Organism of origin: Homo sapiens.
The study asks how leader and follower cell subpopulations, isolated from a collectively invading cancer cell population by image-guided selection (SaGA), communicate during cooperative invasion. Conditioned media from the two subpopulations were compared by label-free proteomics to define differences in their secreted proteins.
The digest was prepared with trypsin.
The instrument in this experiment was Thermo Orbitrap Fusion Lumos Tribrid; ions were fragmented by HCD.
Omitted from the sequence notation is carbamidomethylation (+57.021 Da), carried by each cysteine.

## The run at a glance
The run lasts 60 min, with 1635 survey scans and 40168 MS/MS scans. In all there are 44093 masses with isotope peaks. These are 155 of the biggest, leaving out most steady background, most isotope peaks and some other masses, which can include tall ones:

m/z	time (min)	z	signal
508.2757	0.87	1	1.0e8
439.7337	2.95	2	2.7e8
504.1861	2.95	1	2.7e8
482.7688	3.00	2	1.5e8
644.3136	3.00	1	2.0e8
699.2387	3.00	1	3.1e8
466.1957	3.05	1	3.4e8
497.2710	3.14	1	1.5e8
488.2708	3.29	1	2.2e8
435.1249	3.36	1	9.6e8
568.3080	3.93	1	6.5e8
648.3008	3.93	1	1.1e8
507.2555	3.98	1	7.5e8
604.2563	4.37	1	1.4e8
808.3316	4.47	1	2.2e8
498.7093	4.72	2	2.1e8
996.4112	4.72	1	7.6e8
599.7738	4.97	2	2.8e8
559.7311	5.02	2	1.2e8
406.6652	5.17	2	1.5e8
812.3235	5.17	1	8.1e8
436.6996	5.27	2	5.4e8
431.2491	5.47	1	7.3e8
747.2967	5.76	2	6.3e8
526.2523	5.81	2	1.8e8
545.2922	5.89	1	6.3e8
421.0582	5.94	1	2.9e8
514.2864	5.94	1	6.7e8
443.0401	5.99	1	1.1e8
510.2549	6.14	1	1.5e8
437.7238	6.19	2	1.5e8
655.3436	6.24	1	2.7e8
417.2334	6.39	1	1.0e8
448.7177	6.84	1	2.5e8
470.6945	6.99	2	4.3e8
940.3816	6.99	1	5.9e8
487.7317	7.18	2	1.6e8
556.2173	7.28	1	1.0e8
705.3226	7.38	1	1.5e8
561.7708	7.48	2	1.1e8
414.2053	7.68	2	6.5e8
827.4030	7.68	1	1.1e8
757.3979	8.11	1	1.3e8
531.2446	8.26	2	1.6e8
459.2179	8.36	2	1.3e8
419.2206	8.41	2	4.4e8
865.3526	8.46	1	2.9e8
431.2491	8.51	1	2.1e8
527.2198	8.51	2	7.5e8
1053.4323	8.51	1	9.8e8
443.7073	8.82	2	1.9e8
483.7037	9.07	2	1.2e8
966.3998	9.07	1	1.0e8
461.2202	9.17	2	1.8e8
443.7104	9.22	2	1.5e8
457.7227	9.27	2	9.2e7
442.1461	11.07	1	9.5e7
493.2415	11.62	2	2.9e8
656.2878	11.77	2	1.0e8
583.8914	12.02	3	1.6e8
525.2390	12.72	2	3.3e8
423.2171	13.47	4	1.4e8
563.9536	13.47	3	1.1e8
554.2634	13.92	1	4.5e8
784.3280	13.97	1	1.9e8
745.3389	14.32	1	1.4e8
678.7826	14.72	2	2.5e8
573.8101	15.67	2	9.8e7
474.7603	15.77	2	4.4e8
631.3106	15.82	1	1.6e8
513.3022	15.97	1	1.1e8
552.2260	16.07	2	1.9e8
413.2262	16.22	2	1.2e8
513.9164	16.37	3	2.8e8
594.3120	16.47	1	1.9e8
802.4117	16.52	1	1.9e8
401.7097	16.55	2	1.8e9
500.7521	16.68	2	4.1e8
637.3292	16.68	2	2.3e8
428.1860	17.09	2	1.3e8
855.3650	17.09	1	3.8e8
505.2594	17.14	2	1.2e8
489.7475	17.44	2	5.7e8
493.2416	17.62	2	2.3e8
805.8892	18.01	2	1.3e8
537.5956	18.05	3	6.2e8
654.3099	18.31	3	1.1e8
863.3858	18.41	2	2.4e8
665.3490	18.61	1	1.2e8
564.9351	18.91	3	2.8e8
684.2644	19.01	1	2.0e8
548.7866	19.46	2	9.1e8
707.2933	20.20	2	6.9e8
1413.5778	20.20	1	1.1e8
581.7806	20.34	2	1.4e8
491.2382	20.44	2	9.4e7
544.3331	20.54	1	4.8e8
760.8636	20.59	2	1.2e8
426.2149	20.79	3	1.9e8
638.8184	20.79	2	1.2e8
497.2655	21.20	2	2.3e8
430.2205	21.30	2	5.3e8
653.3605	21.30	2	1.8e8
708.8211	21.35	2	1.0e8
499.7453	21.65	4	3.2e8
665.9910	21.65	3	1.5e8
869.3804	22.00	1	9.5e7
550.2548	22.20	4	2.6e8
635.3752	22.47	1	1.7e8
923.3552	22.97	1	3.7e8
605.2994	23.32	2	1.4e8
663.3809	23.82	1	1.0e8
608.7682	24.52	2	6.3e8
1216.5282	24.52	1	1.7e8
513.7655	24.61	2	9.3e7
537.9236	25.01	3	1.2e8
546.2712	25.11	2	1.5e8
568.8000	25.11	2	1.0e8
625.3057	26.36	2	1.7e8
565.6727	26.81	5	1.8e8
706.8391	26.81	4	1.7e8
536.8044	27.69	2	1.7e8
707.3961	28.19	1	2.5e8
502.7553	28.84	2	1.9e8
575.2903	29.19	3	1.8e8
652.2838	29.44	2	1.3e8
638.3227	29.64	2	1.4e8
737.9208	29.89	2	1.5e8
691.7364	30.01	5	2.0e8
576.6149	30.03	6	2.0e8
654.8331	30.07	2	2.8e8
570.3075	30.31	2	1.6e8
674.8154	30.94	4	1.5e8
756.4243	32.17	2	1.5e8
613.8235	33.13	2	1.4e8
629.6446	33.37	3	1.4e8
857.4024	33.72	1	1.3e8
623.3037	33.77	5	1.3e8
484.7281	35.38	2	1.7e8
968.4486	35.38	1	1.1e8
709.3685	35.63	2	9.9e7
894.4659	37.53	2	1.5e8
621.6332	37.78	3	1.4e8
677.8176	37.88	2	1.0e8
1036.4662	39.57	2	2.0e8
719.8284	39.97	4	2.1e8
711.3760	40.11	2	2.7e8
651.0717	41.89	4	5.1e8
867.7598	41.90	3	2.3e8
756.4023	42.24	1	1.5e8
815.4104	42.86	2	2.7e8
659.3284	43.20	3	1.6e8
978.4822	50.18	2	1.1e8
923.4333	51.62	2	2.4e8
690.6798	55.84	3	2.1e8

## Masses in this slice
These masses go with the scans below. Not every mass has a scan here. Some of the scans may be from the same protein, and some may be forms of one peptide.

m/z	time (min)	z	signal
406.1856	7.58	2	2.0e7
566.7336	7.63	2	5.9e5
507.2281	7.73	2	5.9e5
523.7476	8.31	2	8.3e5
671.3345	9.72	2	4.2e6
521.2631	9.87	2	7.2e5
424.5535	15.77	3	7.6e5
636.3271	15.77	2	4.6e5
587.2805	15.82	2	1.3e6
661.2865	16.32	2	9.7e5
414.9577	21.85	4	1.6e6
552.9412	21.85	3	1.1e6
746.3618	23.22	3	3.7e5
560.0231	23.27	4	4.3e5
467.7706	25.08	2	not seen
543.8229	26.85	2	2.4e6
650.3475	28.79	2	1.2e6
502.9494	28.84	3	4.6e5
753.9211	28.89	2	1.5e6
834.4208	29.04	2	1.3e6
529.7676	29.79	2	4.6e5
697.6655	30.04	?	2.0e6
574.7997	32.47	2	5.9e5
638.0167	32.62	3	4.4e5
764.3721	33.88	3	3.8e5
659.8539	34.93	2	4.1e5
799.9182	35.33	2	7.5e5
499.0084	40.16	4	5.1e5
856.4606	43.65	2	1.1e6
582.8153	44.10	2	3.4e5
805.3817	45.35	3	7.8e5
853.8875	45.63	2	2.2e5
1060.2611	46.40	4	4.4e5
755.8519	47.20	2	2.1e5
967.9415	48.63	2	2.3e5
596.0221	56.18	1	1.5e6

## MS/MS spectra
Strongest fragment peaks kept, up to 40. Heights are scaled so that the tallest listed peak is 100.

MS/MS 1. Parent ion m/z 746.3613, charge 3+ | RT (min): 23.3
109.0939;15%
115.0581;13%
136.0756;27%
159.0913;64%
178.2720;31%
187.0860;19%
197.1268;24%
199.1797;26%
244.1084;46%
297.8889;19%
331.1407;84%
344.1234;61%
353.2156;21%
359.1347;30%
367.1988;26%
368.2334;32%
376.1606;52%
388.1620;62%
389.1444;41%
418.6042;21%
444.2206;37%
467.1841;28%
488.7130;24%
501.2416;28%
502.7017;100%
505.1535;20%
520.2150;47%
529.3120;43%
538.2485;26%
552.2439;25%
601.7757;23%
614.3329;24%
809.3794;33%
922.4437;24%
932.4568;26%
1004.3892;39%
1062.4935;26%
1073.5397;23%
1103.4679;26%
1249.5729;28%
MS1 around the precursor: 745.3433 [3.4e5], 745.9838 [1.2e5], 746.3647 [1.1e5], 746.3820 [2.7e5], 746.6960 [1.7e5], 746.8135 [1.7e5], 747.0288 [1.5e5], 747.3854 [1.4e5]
Identified fragments: y3 +YGK at 367.20; y8 at 809.38; b8 2+ at 467.18; b9 +A at 1004.39; b9 2+ at 502.70; b10 +V at 1103.47; b10 2+ at 552.24; b11 2+ +V at 601.78; imm. Y at 136.08
Best candidate: DGHHHYEGAVVILDAGAQYGK, 90%
Source protein: GMP synthase [glutamine-hydrolyzing] (GMPS, P49915)

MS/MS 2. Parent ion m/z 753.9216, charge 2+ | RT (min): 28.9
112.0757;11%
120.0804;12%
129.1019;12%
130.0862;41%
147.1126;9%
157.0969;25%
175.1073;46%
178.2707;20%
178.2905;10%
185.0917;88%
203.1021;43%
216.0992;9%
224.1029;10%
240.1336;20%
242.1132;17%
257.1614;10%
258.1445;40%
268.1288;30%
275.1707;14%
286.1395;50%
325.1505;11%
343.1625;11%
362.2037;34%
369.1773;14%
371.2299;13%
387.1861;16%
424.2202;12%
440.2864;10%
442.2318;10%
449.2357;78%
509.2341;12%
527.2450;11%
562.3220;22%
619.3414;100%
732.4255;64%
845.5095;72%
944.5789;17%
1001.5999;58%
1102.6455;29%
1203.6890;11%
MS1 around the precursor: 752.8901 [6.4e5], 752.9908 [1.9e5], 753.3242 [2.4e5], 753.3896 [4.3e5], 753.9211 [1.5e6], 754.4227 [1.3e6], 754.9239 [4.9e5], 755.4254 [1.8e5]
Identified fragments: y1 +K at 147.11; y2 +Q at 275.17; y3 +S at 362.20; y4 +S at 449.24; y5 +I at 562.32; y6 +G at 619.34; y7 +L at 732.43; y8 +L at 845.51; y9 +V at 944.58; y10 +G at 1001.60; y11 +T at 1102.65; y12 +T at 1203.69; b2 +TT at 203.10; y1-H2O at 129.10; y1-NH3 at 130.09; y2-H2O at 257.16; y2-NH3 at 258.14; b2-H2O at 185.09; b3-H2O at 286.14; b4-H2O at 387.19; a2 at 175.11; internal-GV at 157.10; internal-SQ at 216.10; internal-TGVL at 371.23
Best candidate: TTTTTGVLLGISSQK, 99%
Source protein: Laminin subunit alpha-2 (LAMA2, P24043)

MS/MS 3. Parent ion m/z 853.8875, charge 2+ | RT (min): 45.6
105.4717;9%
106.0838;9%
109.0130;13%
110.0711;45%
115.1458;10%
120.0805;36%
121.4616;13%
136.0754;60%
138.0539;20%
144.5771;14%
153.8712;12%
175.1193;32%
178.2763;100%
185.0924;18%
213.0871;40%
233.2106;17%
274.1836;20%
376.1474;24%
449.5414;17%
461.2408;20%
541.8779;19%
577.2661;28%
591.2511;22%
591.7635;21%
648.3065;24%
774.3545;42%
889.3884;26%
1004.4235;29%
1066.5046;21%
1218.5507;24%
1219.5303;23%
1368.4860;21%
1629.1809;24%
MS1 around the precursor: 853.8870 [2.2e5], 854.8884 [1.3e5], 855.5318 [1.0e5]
Identified fragments: y1 +R at 175.12; y5 at 774.35; y6 +D at 889.39; y7 +D at 1004.42; y9 +TI at 1218.55; b3 +YPD at 376.15; imm. Y at 136.08
Best candidate: YPDLTIDDSYWYR, 99%
Source protein: Laminin subunit alpha-2 (LAMA2, P24043)

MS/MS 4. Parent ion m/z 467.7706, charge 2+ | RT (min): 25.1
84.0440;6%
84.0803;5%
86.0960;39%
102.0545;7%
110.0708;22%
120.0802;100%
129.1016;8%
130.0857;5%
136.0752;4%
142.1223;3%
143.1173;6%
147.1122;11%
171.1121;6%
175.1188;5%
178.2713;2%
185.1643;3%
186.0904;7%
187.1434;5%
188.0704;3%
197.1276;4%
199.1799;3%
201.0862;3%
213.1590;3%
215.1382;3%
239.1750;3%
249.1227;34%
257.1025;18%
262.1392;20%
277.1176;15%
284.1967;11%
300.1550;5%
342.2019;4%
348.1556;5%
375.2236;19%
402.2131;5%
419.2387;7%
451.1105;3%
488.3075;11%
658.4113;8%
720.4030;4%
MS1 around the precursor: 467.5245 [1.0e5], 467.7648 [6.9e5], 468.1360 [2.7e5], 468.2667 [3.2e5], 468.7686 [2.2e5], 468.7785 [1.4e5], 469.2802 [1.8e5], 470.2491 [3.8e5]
Identified fragments: -
Best candidate: no confident match

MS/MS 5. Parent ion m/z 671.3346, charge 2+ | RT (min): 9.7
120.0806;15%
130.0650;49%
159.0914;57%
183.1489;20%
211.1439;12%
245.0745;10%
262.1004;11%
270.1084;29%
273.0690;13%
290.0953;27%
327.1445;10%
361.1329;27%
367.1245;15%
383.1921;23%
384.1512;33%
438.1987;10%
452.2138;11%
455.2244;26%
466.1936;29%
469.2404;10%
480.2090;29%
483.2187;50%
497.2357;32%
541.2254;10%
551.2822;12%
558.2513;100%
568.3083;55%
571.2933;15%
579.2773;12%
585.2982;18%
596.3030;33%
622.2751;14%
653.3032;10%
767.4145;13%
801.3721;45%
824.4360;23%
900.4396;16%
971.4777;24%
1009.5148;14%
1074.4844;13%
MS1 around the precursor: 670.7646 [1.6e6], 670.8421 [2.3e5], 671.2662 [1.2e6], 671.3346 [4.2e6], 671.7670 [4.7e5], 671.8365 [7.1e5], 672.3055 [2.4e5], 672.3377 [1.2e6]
Identified fragments: y6 at 571.29; y8 +PV at 767.41; y9 +G at 824.44; y12 +GGA at 1009.51; imm. F at 120.08
Best candidate: FGQGGAGPVGGQGPR, 90%
Source protein: Splicing factor, proline- and glutamine-rich (SFPQ, P23246)

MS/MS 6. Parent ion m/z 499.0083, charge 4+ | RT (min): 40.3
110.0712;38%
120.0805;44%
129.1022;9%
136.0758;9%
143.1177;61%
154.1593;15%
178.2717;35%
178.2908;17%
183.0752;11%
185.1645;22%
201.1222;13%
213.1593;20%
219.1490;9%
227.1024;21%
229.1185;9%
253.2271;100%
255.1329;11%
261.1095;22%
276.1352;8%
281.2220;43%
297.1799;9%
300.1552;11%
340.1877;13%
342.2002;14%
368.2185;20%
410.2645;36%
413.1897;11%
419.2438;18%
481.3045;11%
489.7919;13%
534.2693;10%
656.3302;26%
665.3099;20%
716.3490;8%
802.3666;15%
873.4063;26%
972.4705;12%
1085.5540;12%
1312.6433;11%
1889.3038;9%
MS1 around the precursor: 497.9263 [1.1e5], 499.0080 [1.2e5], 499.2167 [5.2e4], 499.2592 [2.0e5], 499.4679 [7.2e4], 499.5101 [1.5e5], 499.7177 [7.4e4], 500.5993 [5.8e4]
Identified fragments: y3 +LMR at 419.24; y4 +D at 534.27; y5 +M at 665.31; y6 +H at 802.37; y7 +A at 873.41; y8 +V at 972.47; y9 +I at 1085.55; y11 2+ +PE at 656.33; y12-NH3 2+ at 716.35; a2 at 143.12; internal-PEI at 340.19; internal-EIV at 342.20; internal-FQH at 413.19; imm. H at 110.07; imm. F at 120.08
Best candidate: GIVFQHPEIVAHMDLMR, 99%
Source protein: Laminin subunit alpha-2 (LAMA2, P24043)

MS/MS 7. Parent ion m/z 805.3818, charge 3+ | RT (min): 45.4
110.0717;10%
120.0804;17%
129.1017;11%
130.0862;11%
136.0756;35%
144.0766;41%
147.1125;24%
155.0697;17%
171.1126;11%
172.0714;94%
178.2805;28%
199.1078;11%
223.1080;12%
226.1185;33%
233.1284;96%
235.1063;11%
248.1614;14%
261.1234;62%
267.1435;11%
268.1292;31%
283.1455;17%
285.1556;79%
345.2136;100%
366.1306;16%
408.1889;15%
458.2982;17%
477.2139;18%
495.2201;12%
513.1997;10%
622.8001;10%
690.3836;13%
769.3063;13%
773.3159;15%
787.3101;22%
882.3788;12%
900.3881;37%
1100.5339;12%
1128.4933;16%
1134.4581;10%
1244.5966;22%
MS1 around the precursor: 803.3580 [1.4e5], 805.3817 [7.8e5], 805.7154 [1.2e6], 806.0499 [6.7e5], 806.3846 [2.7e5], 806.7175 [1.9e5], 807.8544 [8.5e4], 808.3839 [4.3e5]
Identified fragments: y1 +K at 147.11; y2 +T at 248.16; y3 +P at 345.21; y4 +I at 458.30; y6 +TM at 690.38; y10 at 1100.53; y12 +GS at 1244.60; y12 2+ at 622.80; b2 +NG at 172.07; b3 +L at 285.16; y1-H2O at 129.10; y1-NH3 at 130.09; b3-H2O at 267.14; b3-NH3 at 268.13; a2 at 144.08; internal-GL at 171.11; internal-PT at 199.11; internal-PY-CO at 233.13; internal-FS at 235.11; internal-PY at 261.12; internal-SYD at 366.13; internal-PYF at 408.19; internal-PYFS at 495.22; internal-FSYD at 513.20; internal-PYFSYD at 773.32; imm. H at 110.07; imm. F at 120.08; imm. Y at 136.08
Best candidate: NGLPYFSYDLGSGDTHTMIPTK, 90%
Source protein: Laminin subunit alpha-2 (LAMA2, P24043)

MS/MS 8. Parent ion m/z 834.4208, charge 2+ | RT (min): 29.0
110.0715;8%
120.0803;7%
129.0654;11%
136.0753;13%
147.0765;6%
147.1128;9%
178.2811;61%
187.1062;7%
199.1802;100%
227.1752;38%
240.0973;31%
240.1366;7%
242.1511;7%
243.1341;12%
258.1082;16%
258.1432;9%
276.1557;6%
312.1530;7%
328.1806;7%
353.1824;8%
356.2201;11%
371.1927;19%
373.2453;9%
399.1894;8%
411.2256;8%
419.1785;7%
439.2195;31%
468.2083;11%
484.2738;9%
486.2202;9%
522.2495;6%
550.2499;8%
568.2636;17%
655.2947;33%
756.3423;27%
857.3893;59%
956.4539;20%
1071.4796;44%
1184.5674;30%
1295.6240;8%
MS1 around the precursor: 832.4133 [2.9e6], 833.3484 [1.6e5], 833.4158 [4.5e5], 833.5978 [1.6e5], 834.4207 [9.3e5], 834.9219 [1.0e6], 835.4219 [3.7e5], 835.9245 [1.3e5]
Identified fragments: y1 +K at 147.11; y2 +E at 276.16; y3 +Y at 439.22; y4 +E at 568.26; y5 +S at 655.29; y6 +T at 756.34; y7 +T at 857.39; y8 +V at 956.45; y9 +D at 1071.48; y10 +L at 1184.57; b2 +II at 227.18; b3 +E at 356.22; b4 +Q at 484.27; y2-H2O at 258.14; y4-H2O at 550.25; a2 at 199.18; internal-EQ-H2O at 240.10; internal-QL at 242.15; internal-IE at 243.13; internal-EQ at 258.11; internal-IEQ-H2O at 353.18; internal-IEQ at 371.19; internal-TTSE at 419.18; internal-EQLD at 486.22; imm. Y at 136.08
Best candidate: IIEQLDVTTSEYEK, 99%
Source protein: 60 kDa heat shock protein, mitochondrial (HSPD1, P10809)

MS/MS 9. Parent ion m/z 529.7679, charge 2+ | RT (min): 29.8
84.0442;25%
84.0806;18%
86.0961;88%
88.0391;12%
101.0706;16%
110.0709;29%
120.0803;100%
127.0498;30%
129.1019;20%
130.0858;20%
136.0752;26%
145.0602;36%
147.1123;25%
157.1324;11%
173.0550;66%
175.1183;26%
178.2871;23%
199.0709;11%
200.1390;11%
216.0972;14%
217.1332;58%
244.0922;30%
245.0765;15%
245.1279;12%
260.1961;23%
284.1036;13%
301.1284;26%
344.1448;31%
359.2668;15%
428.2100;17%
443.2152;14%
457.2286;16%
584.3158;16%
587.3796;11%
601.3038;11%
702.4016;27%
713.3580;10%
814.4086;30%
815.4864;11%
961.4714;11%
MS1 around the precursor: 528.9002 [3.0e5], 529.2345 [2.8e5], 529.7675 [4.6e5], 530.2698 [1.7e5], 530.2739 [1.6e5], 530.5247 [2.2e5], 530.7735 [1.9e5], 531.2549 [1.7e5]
Identified fragments: y1 +R at 175.12; y4 +YVF at 584.32; y5 +E at 713.36; y6 +T at 814.41; y7 +F at 961.47; b2 +PF at 245.13; a2 at 217.13; imm. E-H2O at 84.04; imm. F at 120.08; imm. Y at 136.08
Best candidate: PFTEYVFR, 90%
Source protein: Interleukin-6 receptor subunit beta (IL6ST, P40189)

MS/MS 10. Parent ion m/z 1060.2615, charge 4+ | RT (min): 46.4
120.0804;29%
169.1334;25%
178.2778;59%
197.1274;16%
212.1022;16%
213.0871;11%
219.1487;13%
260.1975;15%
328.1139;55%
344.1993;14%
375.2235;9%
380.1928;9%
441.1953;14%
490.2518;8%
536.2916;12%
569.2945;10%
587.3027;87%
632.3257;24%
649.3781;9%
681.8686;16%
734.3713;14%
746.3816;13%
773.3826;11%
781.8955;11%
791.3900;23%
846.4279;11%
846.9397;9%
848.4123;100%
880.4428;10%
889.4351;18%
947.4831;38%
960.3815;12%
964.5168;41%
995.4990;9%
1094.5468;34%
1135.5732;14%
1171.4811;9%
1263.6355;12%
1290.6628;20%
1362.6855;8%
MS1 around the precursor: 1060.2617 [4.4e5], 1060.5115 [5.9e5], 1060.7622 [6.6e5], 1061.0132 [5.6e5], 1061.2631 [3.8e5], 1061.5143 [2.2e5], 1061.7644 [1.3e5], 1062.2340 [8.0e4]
Identified fragments: y2 +LK at 260.20; y3 +D at 375.22; y4 +D at 490.25; y5 +P at 587.30; y6 +F at 734.37; y7 +G at 791.39; y8 +G at 848.41; y9 +V at 947.48; y10 +F at 1094.55; y12 +PV at 1290.66; b4 at 536.29; b5 +L at 649.38; b8 +TVD at 964.52; b10 +GN at 1135.57; b11 +Q at 1263.64; b11 2+ at 632.33; b12 +V at 1362.69; b12 2+ at 681.87; b13 2+ +E at 746.38; b14 2+ +A at 781.90; b16 2+ +QS at 889.44; y5-H2O at 569.29; y7-H2O at 773.38; b16-H2O 2+ at 880.44; internal-PV-CO at 169.13; internal-PV at 197.13; internal-PN at 212.10; internal-DP at 213.09; internal-PDD at 328.11; internal-PNPA at 380.19; internal-PDDL at 441.20; imm. F at 120.08
Best candidate: HRIELTVDGNQVEAQSPNPASTSADTNDPVFVGGFPDDLK, 90%
Source protein: Laminin subunit alpha-2 (LAMA2, P24043)

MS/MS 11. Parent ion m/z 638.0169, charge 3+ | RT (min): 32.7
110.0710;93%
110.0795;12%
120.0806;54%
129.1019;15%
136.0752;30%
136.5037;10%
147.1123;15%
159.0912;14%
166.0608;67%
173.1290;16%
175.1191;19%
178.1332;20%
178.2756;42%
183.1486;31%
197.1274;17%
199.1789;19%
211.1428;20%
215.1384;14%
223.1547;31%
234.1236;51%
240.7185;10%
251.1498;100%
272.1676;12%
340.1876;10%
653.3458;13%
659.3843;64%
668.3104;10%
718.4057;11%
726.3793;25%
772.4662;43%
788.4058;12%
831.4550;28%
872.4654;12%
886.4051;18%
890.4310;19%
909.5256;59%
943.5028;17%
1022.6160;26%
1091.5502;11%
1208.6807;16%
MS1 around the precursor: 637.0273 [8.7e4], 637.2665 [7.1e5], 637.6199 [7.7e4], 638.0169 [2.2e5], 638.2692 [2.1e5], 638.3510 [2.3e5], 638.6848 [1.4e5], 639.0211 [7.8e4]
Identified fragments: y1 +R at 175.12; y6 at 659.38; y7 +I at 772.47; y8 +H at 909.53; y9 +I at 1022.62; y11 +GE at 1208.68; y13 2+ +EN at 726.38; y15 2+ +PL at 831.46; b2 +IH at 251.15; b8 at 890.43; y12-NH3 2+ at 653.35; a2 at 223.15; internal-PL-CO at 183.15; internal-PL at 211.14; internal-PLE at 340.19; imm. H at 110.07
Best candidate: IHPLENGEIHISLINGR, 99%
Source protein: Laminin subunit alpha-2 (LAMA2, P24043)

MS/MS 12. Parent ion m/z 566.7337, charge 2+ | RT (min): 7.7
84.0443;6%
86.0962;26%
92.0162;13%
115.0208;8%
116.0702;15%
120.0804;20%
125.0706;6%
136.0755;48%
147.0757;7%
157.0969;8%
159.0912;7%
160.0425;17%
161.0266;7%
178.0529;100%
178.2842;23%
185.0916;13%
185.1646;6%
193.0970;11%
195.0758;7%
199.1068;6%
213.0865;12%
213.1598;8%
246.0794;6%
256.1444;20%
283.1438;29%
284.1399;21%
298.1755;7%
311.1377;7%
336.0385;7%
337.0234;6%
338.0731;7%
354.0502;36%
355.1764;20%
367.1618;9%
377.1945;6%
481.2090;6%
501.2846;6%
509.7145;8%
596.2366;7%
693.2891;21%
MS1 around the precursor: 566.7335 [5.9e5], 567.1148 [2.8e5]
Identified fragments: y4 at 481.21; y5 +D at 596.24; y6 +P at 693.29; b2 +YF at 311.14; a2 at 283.14; imm. E-H2O at 84.04; imm. F at 120.08; imm. Y at 136.08
Best candidate: YFEPDCSSK, 75%
Source protein: Cathepsin L2 (CTSV, O60911), if the peptide is right

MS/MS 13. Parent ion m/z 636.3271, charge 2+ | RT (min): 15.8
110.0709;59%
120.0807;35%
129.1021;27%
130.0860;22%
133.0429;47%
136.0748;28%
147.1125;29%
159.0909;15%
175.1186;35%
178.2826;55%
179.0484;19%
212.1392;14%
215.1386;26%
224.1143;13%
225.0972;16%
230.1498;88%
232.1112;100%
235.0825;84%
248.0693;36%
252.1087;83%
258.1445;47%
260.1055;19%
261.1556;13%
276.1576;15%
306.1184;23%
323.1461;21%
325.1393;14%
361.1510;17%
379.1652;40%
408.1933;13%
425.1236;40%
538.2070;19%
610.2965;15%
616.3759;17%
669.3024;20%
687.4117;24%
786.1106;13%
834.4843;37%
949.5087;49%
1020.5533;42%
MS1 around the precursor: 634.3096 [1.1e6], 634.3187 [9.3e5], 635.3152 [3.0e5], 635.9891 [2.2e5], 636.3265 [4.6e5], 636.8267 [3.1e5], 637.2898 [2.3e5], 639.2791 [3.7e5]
Identified fragments: y1 +R at 175.12; y5 at 616.38; y6 +A at 687.41; y7 +F at 834.48; y8 +D at 949.51; y9 +A at 1020.55; b2 +NH at 252.11; b3 +A at 323.15; b7 2+ at 379.17; b2-NH3 at 235.08; b3-NH3 at 306.12; a2 at 224.11; imm. H at 110.07; imm. F at 120.08
Best candidate: NHADFATVQLR, 99%
Source protein: Laminin subunit alpha-2 (LAMA2, P24043)

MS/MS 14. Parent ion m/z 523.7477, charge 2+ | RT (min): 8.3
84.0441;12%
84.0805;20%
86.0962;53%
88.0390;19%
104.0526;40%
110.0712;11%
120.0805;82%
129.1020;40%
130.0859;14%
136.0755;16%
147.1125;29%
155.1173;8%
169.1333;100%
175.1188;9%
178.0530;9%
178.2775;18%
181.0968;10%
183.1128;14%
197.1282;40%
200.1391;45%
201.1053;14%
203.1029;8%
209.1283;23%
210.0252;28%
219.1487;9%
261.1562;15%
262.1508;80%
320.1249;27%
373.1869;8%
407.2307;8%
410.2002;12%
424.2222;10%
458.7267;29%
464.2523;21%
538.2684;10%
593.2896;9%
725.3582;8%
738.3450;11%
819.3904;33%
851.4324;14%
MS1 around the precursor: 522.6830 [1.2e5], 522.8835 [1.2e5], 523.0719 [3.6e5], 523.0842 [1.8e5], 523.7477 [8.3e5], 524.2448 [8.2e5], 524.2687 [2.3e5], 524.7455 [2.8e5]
Identified fragments: y1 +K at 147.11; y1-H2O at 129.10; y1-NH3 at 130.09; a2 at 200.14; imm. E-H2O at 84.04; imm. K-NH3 at 84.08; imm. L/I at 86.10; imm. D at 88.04
Best candidate: NLQEDNWK, 30%
Source protein: Laminin subunit alpha-2 (LAMA2, P24043), if the peptide is right

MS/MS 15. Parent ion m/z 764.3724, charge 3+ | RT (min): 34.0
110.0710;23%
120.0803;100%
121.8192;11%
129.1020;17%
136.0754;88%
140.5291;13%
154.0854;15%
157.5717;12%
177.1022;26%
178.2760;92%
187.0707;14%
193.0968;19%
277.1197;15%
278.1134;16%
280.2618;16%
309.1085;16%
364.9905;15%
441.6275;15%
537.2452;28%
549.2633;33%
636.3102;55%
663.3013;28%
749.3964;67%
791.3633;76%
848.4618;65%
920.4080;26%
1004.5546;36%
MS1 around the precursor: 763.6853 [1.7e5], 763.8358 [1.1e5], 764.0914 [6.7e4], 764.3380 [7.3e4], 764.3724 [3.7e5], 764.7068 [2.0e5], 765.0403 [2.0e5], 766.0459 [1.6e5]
Identified fragments: y5 at 549.26; y6 +N at 663.30; y8 +GA at 791.36; y9 +E at 920.41; b5 at 537.25; b6 +V at 636.31; b7 +L at 749.40; b8 +V at 848.46; b10 +VG at 1004.55; y1-H2O at 129.10; internal-EG at 187.07; internal-FE at 277.12; internal-GYG at 278.11; imm. H at 110.07; imm. F at 120.08; imm. Y at 136.08
Best candidate: NLDHGVLVVGYGFEGANSNNSK, 90%
Source protein: Cathepsin L2 (CTSV, O60911)

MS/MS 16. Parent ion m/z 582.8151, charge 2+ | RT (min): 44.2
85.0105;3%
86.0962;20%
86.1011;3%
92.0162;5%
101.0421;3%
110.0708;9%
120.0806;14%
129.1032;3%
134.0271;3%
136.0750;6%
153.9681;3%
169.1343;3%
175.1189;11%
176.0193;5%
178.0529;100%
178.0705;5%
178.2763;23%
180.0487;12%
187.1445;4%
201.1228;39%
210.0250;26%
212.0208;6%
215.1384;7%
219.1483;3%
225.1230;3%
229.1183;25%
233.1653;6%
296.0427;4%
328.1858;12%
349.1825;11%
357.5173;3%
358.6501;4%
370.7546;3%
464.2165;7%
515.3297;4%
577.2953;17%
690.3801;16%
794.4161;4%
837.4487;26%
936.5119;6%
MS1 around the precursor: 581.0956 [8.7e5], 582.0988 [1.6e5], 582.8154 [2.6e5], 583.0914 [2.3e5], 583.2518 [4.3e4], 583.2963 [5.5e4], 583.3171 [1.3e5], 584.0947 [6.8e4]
Identified fragments: y1 +R at 175.12; y3 +SS at 349.18; y4 +D at 464.22; y5 +I at 577.30; y6 +I at 690.38; y7 +F at 837.45; y8 +V at 936.51; b2 +DL at 229.12; b3 +V at 328.19; a2 at 201.12; imm. L/I at 86.10; imm. F at 120.08
Best candidate: DLVFIIDSSR, 99%
Source protein: Matrilin-2 (MATN2, O00339) (or a close relative)

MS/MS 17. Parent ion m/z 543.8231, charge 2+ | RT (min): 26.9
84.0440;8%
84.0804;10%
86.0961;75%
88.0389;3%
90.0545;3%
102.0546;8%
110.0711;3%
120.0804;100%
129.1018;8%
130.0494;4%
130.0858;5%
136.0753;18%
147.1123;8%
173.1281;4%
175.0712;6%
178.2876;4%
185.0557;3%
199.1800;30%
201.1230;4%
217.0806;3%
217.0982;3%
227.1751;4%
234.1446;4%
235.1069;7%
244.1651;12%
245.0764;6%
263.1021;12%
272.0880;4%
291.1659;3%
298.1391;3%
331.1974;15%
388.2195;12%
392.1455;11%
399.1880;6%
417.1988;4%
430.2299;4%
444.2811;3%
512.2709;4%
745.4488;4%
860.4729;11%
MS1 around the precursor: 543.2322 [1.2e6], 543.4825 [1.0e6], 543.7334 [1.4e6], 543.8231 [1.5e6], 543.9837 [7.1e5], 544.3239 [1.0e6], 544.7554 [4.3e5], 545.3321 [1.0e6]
Identified fragments: y1 +K at 147.11; y2 +P at 244.17; y3 +S at 331.20; y4 +I at 444.28; y7 +SLT at 745.45; y8 +D at 860.47; b2 +II at 227.18; y1-H2O at 129.10; y1-NH3 at 130.09; a2 at 199.18; internal-DSLT at 417.20; imm. K-NH3 at 84.08; imm. L/I at 86.10; imm. D at 88.04
Best candidate: IIDSLTISPK, 99%
Source protein: Matrilin-2 (MATN2, O00339)

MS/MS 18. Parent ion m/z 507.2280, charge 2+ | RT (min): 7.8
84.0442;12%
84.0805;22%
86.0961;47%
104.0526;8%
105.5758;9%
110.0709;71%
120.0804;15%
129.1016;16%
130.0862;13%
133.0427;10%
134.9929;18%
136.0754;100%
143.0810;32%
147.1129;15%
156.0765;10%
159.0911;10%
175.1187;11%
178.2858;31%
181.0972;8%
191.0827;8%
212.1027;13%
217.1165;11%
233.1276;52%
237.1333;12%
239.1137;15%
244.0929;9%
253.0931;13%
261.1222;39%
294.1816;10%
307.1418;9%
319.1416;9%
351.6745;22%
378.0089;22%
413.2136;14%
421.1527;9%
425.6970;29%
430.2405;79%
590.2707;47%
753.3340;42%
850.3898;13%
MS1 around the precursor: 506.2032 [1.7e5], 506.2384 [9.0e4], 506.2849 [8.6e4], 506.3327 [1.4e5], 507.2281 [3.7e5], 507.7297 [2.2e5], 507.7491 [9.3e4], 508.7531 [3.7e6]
Identified fragments: y1 +R at 175.12; y4 +PTG at 430.24; y5 +C at 590.27; y6 +Y at 753.33; y7 +P at 850.39; y7 2+ at 425.70; b2 +YP at 261.12; y4-NH3 at 413.21; a2 at 233.13; internal-PYC at 421.15; imm. C(cam) at 133.04; imm. Y at 136.08
Best candidate: YPYCPTGR, 99%
Source protein: Nidogen-2 (NID2, Q14112)

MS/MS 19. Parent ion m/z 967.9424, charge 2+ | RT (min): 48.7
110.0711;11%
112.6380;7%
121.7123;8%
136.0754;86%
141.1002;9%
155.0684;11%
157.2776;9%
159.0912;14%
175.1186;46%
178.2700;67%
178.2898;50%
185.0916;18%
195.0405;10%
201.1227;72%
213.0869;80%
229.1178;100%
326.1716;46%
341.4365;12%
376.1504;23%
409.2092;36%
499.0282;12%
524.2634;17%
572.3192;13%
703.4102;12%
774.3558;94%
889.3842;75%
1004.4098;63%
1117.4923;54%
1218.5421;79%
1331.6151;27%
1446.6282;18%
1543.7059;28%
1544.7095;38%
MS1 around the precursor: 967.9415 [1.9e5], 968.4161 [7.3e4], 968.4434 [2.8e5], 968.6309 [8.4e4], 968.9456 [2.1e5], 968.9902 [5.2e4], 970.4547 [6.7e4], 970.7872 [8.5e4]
Against scan 3, this peptide measures about 228.11 Da heavier. The peaks in common include scan 3's y1, y5, y6, y7 and y9.
Identified fragments: y1 +R at 175.12; y3 +WY at 524.26; y5 +SY at 774.36; y6 +D at 889.38; y7 +D at 1004.41; y8 +I at 1117.49; y9 +T at 1218.54; y10 +L at 1331.62; y12 +PD at 1543.71; b2 +VE at 229.12; a2 at 201.12; internal-PD-CO at 185.09; internal-PD at 213.09; internal-PDL at 326.17; internal-YPD at 376.15; imm. Y at 136.08; imm. W at 159.09; y12 iso1 at 1544.71
Best candidate: VEYPDLTIDDSYWYR, 99%
Source protein: Laminin subunit alpha-2 (LAMA2, P24043)

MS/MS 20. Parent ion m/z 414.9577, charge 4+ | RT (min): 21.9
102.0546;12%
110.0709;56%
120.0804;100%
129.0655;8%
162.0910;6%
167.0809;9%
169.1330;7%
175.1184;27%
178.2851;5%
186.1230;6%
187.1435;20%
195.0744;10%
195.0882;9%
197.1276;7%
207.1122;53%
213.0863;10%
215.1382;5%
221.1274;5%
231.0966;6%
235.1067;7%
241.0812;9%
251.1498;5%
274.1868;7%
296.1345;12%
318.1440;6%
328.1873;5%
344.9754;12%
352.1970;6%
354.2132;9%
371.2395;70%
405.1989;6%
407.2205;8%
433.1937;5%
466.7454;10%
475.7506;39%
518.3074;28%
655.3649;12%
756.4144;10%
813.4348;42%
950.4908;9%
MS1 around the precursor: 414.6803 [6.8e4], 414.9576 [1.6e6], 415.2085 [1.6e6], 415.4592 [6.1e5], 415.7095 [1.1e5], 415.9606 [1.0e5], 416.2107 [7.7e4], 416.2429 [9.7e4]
Identified fragments: y1 +R at 175.12; y2 +V at 274.19; y3 +P at 371.24; y3 2+ at 186.12; y4 +F at 518.31; y5 +H at 655.36; y5 2+ at 328.19; y6 +T at 756.41; y7 +G at 813.43; y7 2+ at 407.22; y8 +H at 950.49; y8 2+ at 475.75; y3-NH3 at 354.21; y8-H2O 2+ at 466.75; b2-H2O at 241.08; a1 at 102.05; a2 at 231.10; internal-PV-CO at 169.13; internal-TI-CO at 187.14; internal-HG at 195.09; internal-PV at 197.13; internal-SF-CO at 207.11; internal-TI at 215.14; internal-SF at 235.11; internal-IH at 251.15; internal-HGT at 296.13; internal-TIH at 352.20; internal-HGTH at 433.19; imm. H at 110.07; imm. F at 120.08
Best candidate: EESFTIHGTHFPVR, 99%
Source protein: Laminin subunit alpha-2 (LAMA2, P24043)

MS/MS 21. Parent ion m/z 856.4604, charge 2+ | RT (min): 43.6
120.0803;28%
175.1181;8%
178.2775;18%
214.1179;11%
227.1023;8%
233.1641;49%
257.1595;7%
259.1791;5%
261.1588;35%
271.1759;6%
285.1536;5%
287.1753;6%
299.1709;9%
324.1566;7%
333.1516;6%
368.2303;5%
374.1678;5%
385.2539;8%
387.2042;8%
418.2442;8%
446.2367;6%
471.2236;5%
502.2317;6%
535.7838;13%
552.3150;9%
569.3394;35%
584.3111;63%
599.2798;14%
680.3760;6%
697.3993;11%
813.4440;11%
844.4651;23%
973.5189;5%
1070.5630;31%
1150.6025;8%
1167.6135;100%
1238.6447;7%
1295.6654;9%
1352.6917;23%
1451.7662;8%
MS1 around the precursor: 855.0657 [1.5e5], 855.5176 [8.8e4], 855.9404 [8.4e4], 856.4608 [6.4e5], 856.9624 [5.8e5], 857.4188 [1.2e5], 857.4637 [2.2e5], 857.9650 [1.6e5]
Identified fragments: y1 +R at 175.12; y3 +PL at 385.25; y5 +PS at 569.34; y6 +Q at 697.40; y7 +F at 844.47; y8 +E at 973.52; y9 +P at 1070.56; y9 2+ at 535.78; y10 +P at 1167.61; y10 2+ at 584.31; y11 +A at 1238.64; y12 +G at 1295.67; y13 +G at 1352.69; y14 +V at 1451.77; b2 +LF at 261.16; y2-NH3 at 271.18; y3-NH3 at 368.23; y5-NH3 at 552.32; y6-NH3 at 680.38; y10-NH3 at 1150.60; a2 at 233.16; internal-VGG at 214.12; internal-PE at 227.10; internal-VGGA at 285.15; internal-PPE at 324.16; internal-PEF at 374.17; internal-PPEF at 471.22; internal-PEFQ at 502.23; internal-PPEFQ at 599.28; imm. F at 120.08
Best candidate: LFVGGAPPEFQPSPLR, 99%
Source protein: Laminin subunit alpha-2 (LAMA2, P24043)

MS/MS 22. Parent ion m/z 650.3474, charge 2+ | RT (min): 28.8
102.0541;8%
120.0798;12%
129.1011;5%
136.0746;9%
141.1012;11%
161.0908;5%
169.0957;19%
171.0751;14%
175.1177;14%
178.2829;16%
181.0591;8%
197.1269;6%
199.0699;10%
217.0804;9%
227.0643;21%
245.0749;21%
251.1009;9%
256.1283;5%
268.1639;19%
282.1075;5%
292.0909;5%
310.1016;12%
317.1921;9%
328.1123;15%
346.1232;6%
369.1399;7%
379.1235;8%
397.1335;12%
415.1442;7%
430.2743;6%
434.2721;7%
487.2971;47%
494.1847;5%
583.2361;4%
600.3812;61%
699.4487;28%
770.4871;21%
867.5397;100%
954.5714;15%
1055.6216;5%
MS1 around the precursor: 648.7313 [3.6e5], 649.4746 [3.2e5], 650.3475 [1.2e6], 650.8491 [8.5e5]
Identified fragments: y1 +R at 175.12; y3 +AA at 317.19; y4 +L at 430.27; y5 +G at 487.30; y6 +L at 600.38; y7 +V at 699.45; y8 +A at 770.49; y9 +P at 867.54; y9 2+ at 434.27; y10 +S at 954.57; y11 +T at 1055.62; b2 +ED at 245.07; b3 +T at 346.12; b2-H2O at 227.06; b3-H2O at 328.11; b4-H2O at 415.14; b6-H2O at 583.24; a1 at 102.05; a2 at 217.08; internal-PA-CO at 141.10; internal-PA at 169.10; internal-SPA at 256.13; internal-PAV at 268.16
Best candidate: EDTSPAVLGLAAR, 99%
Source protein: Nidogen-2 (NID2, Q14112)

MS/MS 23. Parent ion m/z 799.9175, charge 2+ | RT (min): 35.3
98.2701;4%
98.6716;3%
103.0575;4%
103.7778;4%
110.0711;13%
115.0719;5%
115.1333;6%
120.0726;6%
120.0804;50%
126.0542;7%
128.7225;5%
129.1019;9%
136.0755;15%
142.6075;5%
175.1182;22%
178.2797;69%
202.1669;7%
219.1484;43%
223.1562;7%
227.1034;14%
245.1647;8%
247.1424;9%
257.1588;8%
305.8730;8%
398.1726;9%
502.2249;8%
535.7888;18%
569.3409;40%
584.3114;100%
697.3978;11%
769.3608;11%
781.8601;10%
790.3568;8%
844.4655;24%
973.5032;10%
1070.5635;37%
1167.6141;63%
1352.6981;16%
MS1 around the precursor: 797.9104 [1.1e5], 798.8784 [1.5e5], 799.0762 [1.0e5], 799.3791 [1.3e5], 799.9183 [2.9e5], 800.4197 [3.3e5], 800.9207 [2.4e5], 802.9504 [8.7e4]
Compared with scan 21, the neutral mass is about 113.09 Da lighter. Shared peaks include that scan's y6, y7, y8, y9, y9 2+, y10, y10 2+ and y13.
Identified fragments: y1 +R at 175.12; y5 at 569.34; y6 +Q at 697.40; y7 +F at 844.47; y8 +E at 973.50; y9 +P at 1070.56; y9 2+ at 535.79; y10 +P at 1167.61; y10 2+ at 584.31; y13 +GGA at 1352.70; b2 +FV at 247.14; a2 at 219.15; internal-PE at 227.10; imm. F at 120.08
Best candidate: FVGGAPPEFQPSPLR, 99%
Source protein: Laminin subunit alpha-2 (LAMA2, P24043)

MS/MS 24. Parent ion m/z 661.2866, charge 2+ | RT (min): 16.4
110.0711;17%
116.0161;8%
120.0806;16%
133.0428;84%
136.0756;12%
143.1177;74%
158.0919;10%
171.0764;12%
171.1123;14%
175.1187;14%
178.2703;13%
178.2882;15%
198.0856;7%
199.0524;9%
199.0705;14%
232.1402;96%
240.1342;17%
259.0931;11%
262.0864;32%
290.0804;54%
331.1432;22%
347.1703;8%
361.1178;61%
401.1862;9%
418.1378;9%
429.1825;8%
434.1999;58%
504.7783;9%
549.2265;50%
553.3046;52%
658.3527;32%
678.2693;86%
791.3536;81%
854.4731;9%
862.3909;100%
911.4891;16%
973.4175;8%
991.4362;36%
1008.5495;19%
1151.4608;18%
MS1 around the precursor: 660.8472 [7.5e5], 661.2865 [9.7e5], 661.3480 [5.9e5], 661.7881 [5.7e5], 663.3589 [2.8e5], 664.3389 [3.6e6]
Identified fragments: y1 +R at 175.12; y2 +G at 232.14; y3 +D at 347.17; y4 +S at 434.20; y5 +D at 549.23; y6 +E at 678.27; y7 +L at 791.35; y8 +A at 862.39; y9 +E at 991.44; y10 +C at 1151.46; b2 +GI at 171.11; b3 +C at 331.14; y1-NH3 at 158.09; y9-H2O at 973.42; a2 at 143.12; internal-CE-CO at 262.09; internal-CE at 290.08; internal-CEA at 361.12; imm. C(cam) at 133.04
Best candidate: GICEALEDSDGR, 99%
Source protein: Matrilin-2 (MATN2, O00339)

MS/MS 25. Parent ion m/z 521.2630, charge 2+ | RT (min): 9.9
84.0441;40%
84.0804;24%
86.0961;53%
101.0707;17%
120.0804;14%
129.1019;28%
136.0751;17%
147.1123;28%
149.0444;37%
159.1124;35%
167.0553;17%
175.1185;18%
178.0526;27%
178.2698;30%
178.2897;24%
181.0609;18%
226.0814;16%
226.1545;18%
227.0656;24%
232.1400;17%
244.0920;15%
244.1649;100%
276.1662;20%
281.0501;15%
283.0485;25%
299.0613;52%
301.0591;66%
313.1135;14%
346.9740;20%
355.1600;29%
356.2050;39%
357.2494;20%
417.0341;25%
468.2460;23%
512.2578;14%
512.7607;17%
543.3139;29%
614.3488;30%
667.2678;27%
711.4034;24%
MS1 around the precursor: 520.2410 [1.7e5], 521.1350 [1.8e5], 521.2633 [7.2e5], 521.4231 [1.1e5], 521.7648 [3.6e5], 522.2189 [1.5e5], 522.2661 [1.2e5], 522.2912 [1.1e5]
Identified fragments: y1 +K at 147.11; y2 +P at 244.16; y3 +L at 357.25; y5 +GE at 543.31; y6 +A at 614.35; y7 +P at 711.40; y7 2+ at 356.21; b2 +QD at 244.09; y1-H2O at 129.10; y2-H2O at 226.15; b2-H2O at 226.08; b2-NH3 at 227.07; b3-H2O at 313.11; b7-H2O at 667.27; a1 at 101.07; prec-H2O 2+ at 512.26; internal-PAGE at 355.16; internal-PAGEL at 468.25; imm. E-H2O at 84.04; imm. K-NH3 at 84.08; imm. L/I at 86.10; prec-H2O 2+ iso1 at 512.76
Best candidate: QDSPAGELPK, 99%
Source protein: Matrilin-2 (MATN2, O00339)

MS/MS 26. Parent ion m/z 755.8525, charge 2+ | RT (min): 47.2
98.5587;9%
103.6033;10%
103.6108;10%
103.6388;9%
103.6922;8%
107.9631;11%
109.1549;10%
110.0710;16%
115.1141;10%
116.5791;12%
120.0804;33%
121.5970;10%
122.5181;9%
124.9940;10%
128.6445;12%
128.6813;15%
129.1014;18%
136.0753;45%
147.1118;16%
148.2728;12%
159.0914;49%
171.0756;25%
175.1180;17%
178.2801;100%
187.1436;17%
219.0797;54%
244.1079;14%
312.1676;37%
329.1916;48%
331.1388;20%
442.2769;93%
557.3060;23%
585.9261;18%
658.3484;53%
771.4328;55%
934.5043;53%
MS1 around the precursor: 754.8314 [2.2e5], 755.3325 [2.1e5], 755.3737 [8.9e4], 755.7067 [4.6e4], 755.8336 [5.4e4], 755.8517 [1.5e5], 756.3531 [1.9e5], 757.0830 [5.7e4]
Identified fragments: y1 +R at 175.12; y3 +PG at 329.19; y4 +L at 442.28; y5 +D at 557.31; y6 +T at 658.35; y7 +L at 771.43; y8 +Y at 934.50; y3-NH3 at 312.17; a2 at 219.08; internal-GW at 244.11; internal-SGW at 331.14; imm. Y at 136.08; imm. W at 159.09
Best candidate: DMSGWYLTDLPGR, 99%
Source protein: Laminin subunit alpha-2 (LAMA2, P24043)

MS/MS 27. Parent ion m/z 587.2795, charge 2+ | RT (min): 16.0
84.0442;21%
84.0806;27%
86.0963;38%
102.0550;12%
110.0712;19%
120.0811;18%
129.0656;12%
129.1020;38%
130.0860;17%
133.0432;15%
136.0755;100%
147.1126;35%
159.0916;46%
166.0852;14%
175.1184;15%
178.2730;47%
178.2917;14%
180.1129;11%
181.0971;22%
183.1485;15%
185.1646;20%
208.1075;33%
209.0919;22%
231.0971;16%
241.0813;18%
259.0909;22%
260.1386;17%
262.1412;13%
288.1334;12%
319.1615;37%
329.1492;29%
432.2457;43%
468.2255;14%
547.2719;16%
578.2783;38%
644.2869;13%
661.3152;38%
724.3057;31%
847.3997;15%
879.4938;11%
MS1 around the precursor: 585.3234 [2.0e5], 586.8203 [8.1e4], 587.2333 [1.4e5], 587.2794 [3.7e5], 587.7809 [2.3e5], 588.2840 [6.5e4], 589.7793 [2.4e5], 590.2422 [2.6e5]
Identified fragments: y1 +K at 147.11; y2 +D at 262.14; y3 +G at 319.16; y4 +L at 432.25; y5 +D at 547.27; y6 +N at 661.32; y7 +W at 847.40; y1-H2O at 129.10; y1-NH3 at 130.09; y6-NH3 at 644.29; b2-H2O at 208.11; b2-NH3 at 209.09; b6-H2O at 724.31; prec-H2O 2+ at 578.28; internal-TW-CO at 260.14; internal-TW at 288.13; imm. Q-NH3 at 84.04; imm. K-NH3 at 84.08; imm. L/I at 86.10; imm. W at 159.09
Best candidate: QPTWNDLGDK, 99%
Source protein: Thioredoxin domain-containing protein 5 (TXNDC5, Q8NBS9)

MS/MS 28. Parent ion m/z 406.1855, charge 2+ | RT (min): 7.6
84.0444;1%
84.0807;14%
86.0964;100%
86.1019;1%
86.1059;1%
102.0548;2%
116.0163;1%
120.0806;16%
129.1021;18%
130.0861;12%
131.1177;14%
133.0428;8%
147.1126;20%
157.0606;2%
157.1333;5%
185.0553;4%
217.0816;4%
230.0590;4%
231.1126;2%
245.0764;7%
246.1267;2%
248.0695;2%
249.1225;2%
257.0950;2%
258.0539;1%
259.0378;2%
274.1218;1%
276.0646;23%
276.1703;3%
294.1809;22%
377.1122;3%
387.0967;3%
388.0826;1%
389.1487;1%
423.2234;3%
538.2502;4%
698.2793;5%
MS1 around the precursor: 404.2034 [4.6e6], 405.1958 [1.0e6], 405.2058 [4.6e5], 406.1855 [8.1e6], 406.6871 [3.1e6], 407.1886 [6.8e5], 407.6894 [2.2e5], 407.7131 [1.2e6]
Identified fragments: -
Best candidate: no confident match

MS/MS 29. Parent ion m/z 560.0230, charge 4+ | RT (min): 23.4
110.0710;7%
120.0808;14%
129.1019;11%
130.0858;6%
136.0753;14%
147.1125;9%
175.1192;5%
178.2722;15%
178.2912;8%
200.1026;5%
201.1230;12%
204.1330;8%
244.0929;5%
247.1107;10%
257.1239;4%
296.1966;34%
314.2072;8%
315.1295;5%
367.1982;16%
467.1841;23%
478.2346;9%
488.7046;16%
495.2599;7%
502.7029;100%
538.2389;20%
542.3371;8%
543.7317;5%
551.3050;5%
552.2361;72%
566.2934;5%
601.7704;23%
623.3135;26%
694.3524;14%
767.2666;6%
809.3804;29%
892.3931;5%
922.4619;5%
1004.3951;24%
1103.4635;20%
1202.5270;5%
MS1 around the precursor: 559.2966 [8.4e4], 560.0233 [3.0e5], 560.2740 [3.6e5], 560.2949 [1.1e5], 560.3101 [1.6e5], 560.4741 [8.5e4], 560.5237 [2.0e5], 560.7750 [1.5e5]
Same neutral mass as scan 1, at another charge and at about the same time. The peaks in common include scan 1's b8 2+, b9, b9 2+, b10, b10 2+, b11 2+, y3 and y8.
Identified fragments: y1 +K at 147.11; y2 +G at 204.13; y3 +Y at 367.20; y4 +Q at 495.26; y5 +A at 566.29; y6 +G at 623.31; y7 +A at 694.35; y8 +D at 809.38; y9 +L at 922.46; b8 2+ at 467.18; b9 +A at 1004.40; b9 2+ at 502.70; b10 +V at 1103.46; b10 2+ at 552.24; b11 +V at 1202.53; b11 2+ at 601.77; y1-H2O at 129.10; y1-NH3 at 130.09; y4-NH3 at 478.23; internal-AQ at 200.10; internal-DAG at 244.09; internal-GAQ at 257.12; internal-DAGA at 315.13; imm. H at 110.07; imm. Y at 136.08
Best candidate: DGHHHYEGAVVILDAGAQYGK, 99%
Source protein: GMP synthase [glutamine-hydrolyzing] (GMPS, P49915)

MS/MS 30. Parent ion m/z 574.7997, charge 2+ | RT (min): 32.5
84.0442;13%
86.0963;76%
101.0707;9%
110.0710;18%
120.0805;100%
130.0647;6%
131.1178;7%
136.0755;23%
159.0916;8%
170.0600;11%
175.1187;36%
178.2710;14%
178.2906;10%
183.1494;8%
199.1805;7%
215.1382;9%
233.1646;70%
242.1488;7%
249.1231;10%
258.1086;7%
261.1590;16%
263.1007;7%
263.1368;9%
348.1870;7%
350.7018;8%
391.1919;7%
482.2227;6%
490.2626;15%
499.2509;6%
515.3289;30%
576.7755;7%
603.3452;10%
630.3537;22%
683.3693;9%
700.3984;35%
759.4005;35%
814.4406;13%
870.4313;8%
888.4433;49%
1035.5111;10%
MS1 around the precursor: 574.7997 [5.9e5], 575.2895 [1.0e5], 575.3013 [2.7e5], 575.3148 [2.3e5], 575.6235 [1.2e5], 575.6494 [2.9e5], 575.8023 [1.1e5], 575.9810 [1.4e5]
Identified fragments: y1 +R at 175.12; y4 +NLL at 515.33; y5 +D at 630.35; y6 +E at 759.40; y7 +E at 888.44; y8 +F at 1035.51; b2 +LF at 261.16; y7-H2O at 870.43; a2 at 233.16; imm. E-H2O at 84.04; imm. L/I at 86.10; imm. F at 120.08
Best candidate: LFEEDNLLR, 99%
Source protein: Matrilin-2 (MATN2, O00339)

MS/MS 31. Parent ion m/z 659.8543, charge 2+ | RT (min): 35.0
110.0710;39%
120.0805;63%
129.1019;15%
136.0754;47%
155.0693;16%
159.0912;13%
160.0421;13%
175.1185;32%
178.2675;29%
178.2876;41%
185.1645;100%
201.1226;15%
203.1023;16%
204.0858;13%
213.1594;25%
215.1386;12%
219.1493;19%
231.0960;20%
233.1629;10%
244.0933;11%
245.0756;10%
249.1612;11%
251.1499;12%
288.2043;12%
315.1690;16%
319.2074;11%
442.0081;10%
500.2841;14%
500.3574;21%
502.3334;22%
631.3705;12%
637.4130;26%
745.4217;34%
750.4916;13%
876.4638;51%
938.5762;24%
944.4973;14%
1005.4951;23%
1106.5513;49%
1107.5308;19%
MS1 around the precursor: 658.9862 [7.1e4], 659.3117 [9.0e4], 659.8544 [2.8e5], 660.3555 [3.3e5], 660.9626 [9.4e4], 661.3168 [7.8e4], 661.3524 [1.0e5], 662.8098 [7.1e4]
Identified fragments: y1 +R at 175.12; y4 +LLT at 502.33; y5 +E at 631.37; y6 +N at 745.42; y7 +M at 876.46; y8 +E at 1005.50; y9 +T at 1106.55; b2 +LV at 213.16; a2 at 185.16
Best candidate: LVTEMNELLTR, 99%
Source protein: Laminin subunit alpha-2 (LAMA2, P24043)

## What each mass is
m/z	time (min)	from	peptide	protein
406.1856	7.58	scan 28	unknown	-
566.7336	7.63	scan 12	YFEPDCSSK (uncertain)	CTSV, if the peptide is right
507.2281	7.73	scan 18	YPYCPTGR	NID2
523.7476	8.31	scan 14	NLQEDNWK (only a guess)	LAMA2, if the peptide is right
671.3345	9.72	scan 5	FGQGGAGPVGGQGPR	SFPQ
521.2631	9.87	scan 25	QDSPAGELPK	MATN2
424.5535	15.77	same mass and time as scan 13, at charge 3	NHADFATVQLR	LAMA2
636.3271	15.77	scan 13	NHADFATVQLR	LAMA2
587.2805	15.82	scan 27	QPTWNDLGDK	TXNDC5
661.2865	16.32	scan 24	GICEALEDSDGR	MATN2
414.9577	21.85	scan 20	EESFTIHGTHFPVR	LAMA2
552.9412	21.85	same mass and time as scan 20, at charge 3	EESFTIHGTHFPVR	LAMA2
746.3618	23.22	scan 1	DGHHHYEGAVVILDAGAQYGK	GMPS
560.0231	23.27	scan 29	DGHHHYEGAVVILDAGAQYGK	GMPS
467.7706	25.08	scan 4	unknown	-
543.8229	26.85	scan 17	IIDSLTISPK	MATN2
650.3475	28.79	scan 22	EDTSPAVLGLAAR	NID2
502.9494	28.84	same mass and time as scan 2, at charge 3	TTTTTGVLLGISSQK	LAMA2
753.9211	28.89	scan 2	TTTTTGVLLGISSQK	LAMA2
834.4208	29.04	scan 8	IIEQLDVTTSEYEK	HSPD1
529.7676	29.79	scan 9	PFTEYVFR	IL6ST
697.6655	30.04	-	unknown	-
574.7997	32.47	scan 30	LFEEDNLLR	MATN2
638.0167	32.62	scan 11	IHPLENGEIHISLINGR	LAMA2
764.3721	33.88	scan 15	NLDHGVLVVGYGFEGANSNNSK	CTSV
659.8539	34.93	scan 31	LVTEMNELLTR	LAMA2
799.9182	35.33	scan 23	FVGGAPPEFQPSPLR	LAMA2
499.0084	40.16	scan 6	GIVFQHPEIVAHMDLMR	LAMA2
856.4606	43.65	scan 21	LFVGGAPPEFQPSPLR	LAMA2
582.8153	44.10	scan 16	DLVFIIDSSR	MATN2 (or a close relative)
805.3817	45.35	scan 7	NGLPYFSYDLGSGDTHTMIPTK	LAMA2
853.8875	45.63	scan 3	YPDLTIDDSYWYR	LAMA2
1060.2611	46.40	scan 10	HRIELTVDGNQVEAQSPNPASTSADTNDPVFVGGFPDDLK	LAMA2
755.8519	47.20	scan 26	DMSGWYLTDLPGR	LAMA2
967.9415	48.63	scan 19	VEYPDLTIDDSYWYR	LAMA2
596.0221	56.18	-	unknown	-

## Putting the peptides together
- Scans 2, 3, 6, 7, 10, 11, 13, 19, 20, 21, 23, 26 and 31: 13 peptides of Laminin subunit alpha-2 (LAMA2, P24043). These scans cover residues 206-222, 539-551, 657-670, 1209-1225, 1643-1653, 2217-2231, 2660-2675, 2809-2841, 2970-2984 and 3035-3074 of its 3122 residues. Scan 14 may belong here too.
- Scans 16, 17, 24, 25 and 30: 5 peptides of Matrilin-2 (MATN2, O00339). These scans cover residues 57-66, 681-690, 833-854 and 885-893 of its 956 residues. 1 of the peptides could also come from a close relative.
- Scans 18 and 22: 2 peptides of Nidogen-2 (NID2, Q14112). These scans cover residues 126-138 and 1367-1374 of its 1375 residues.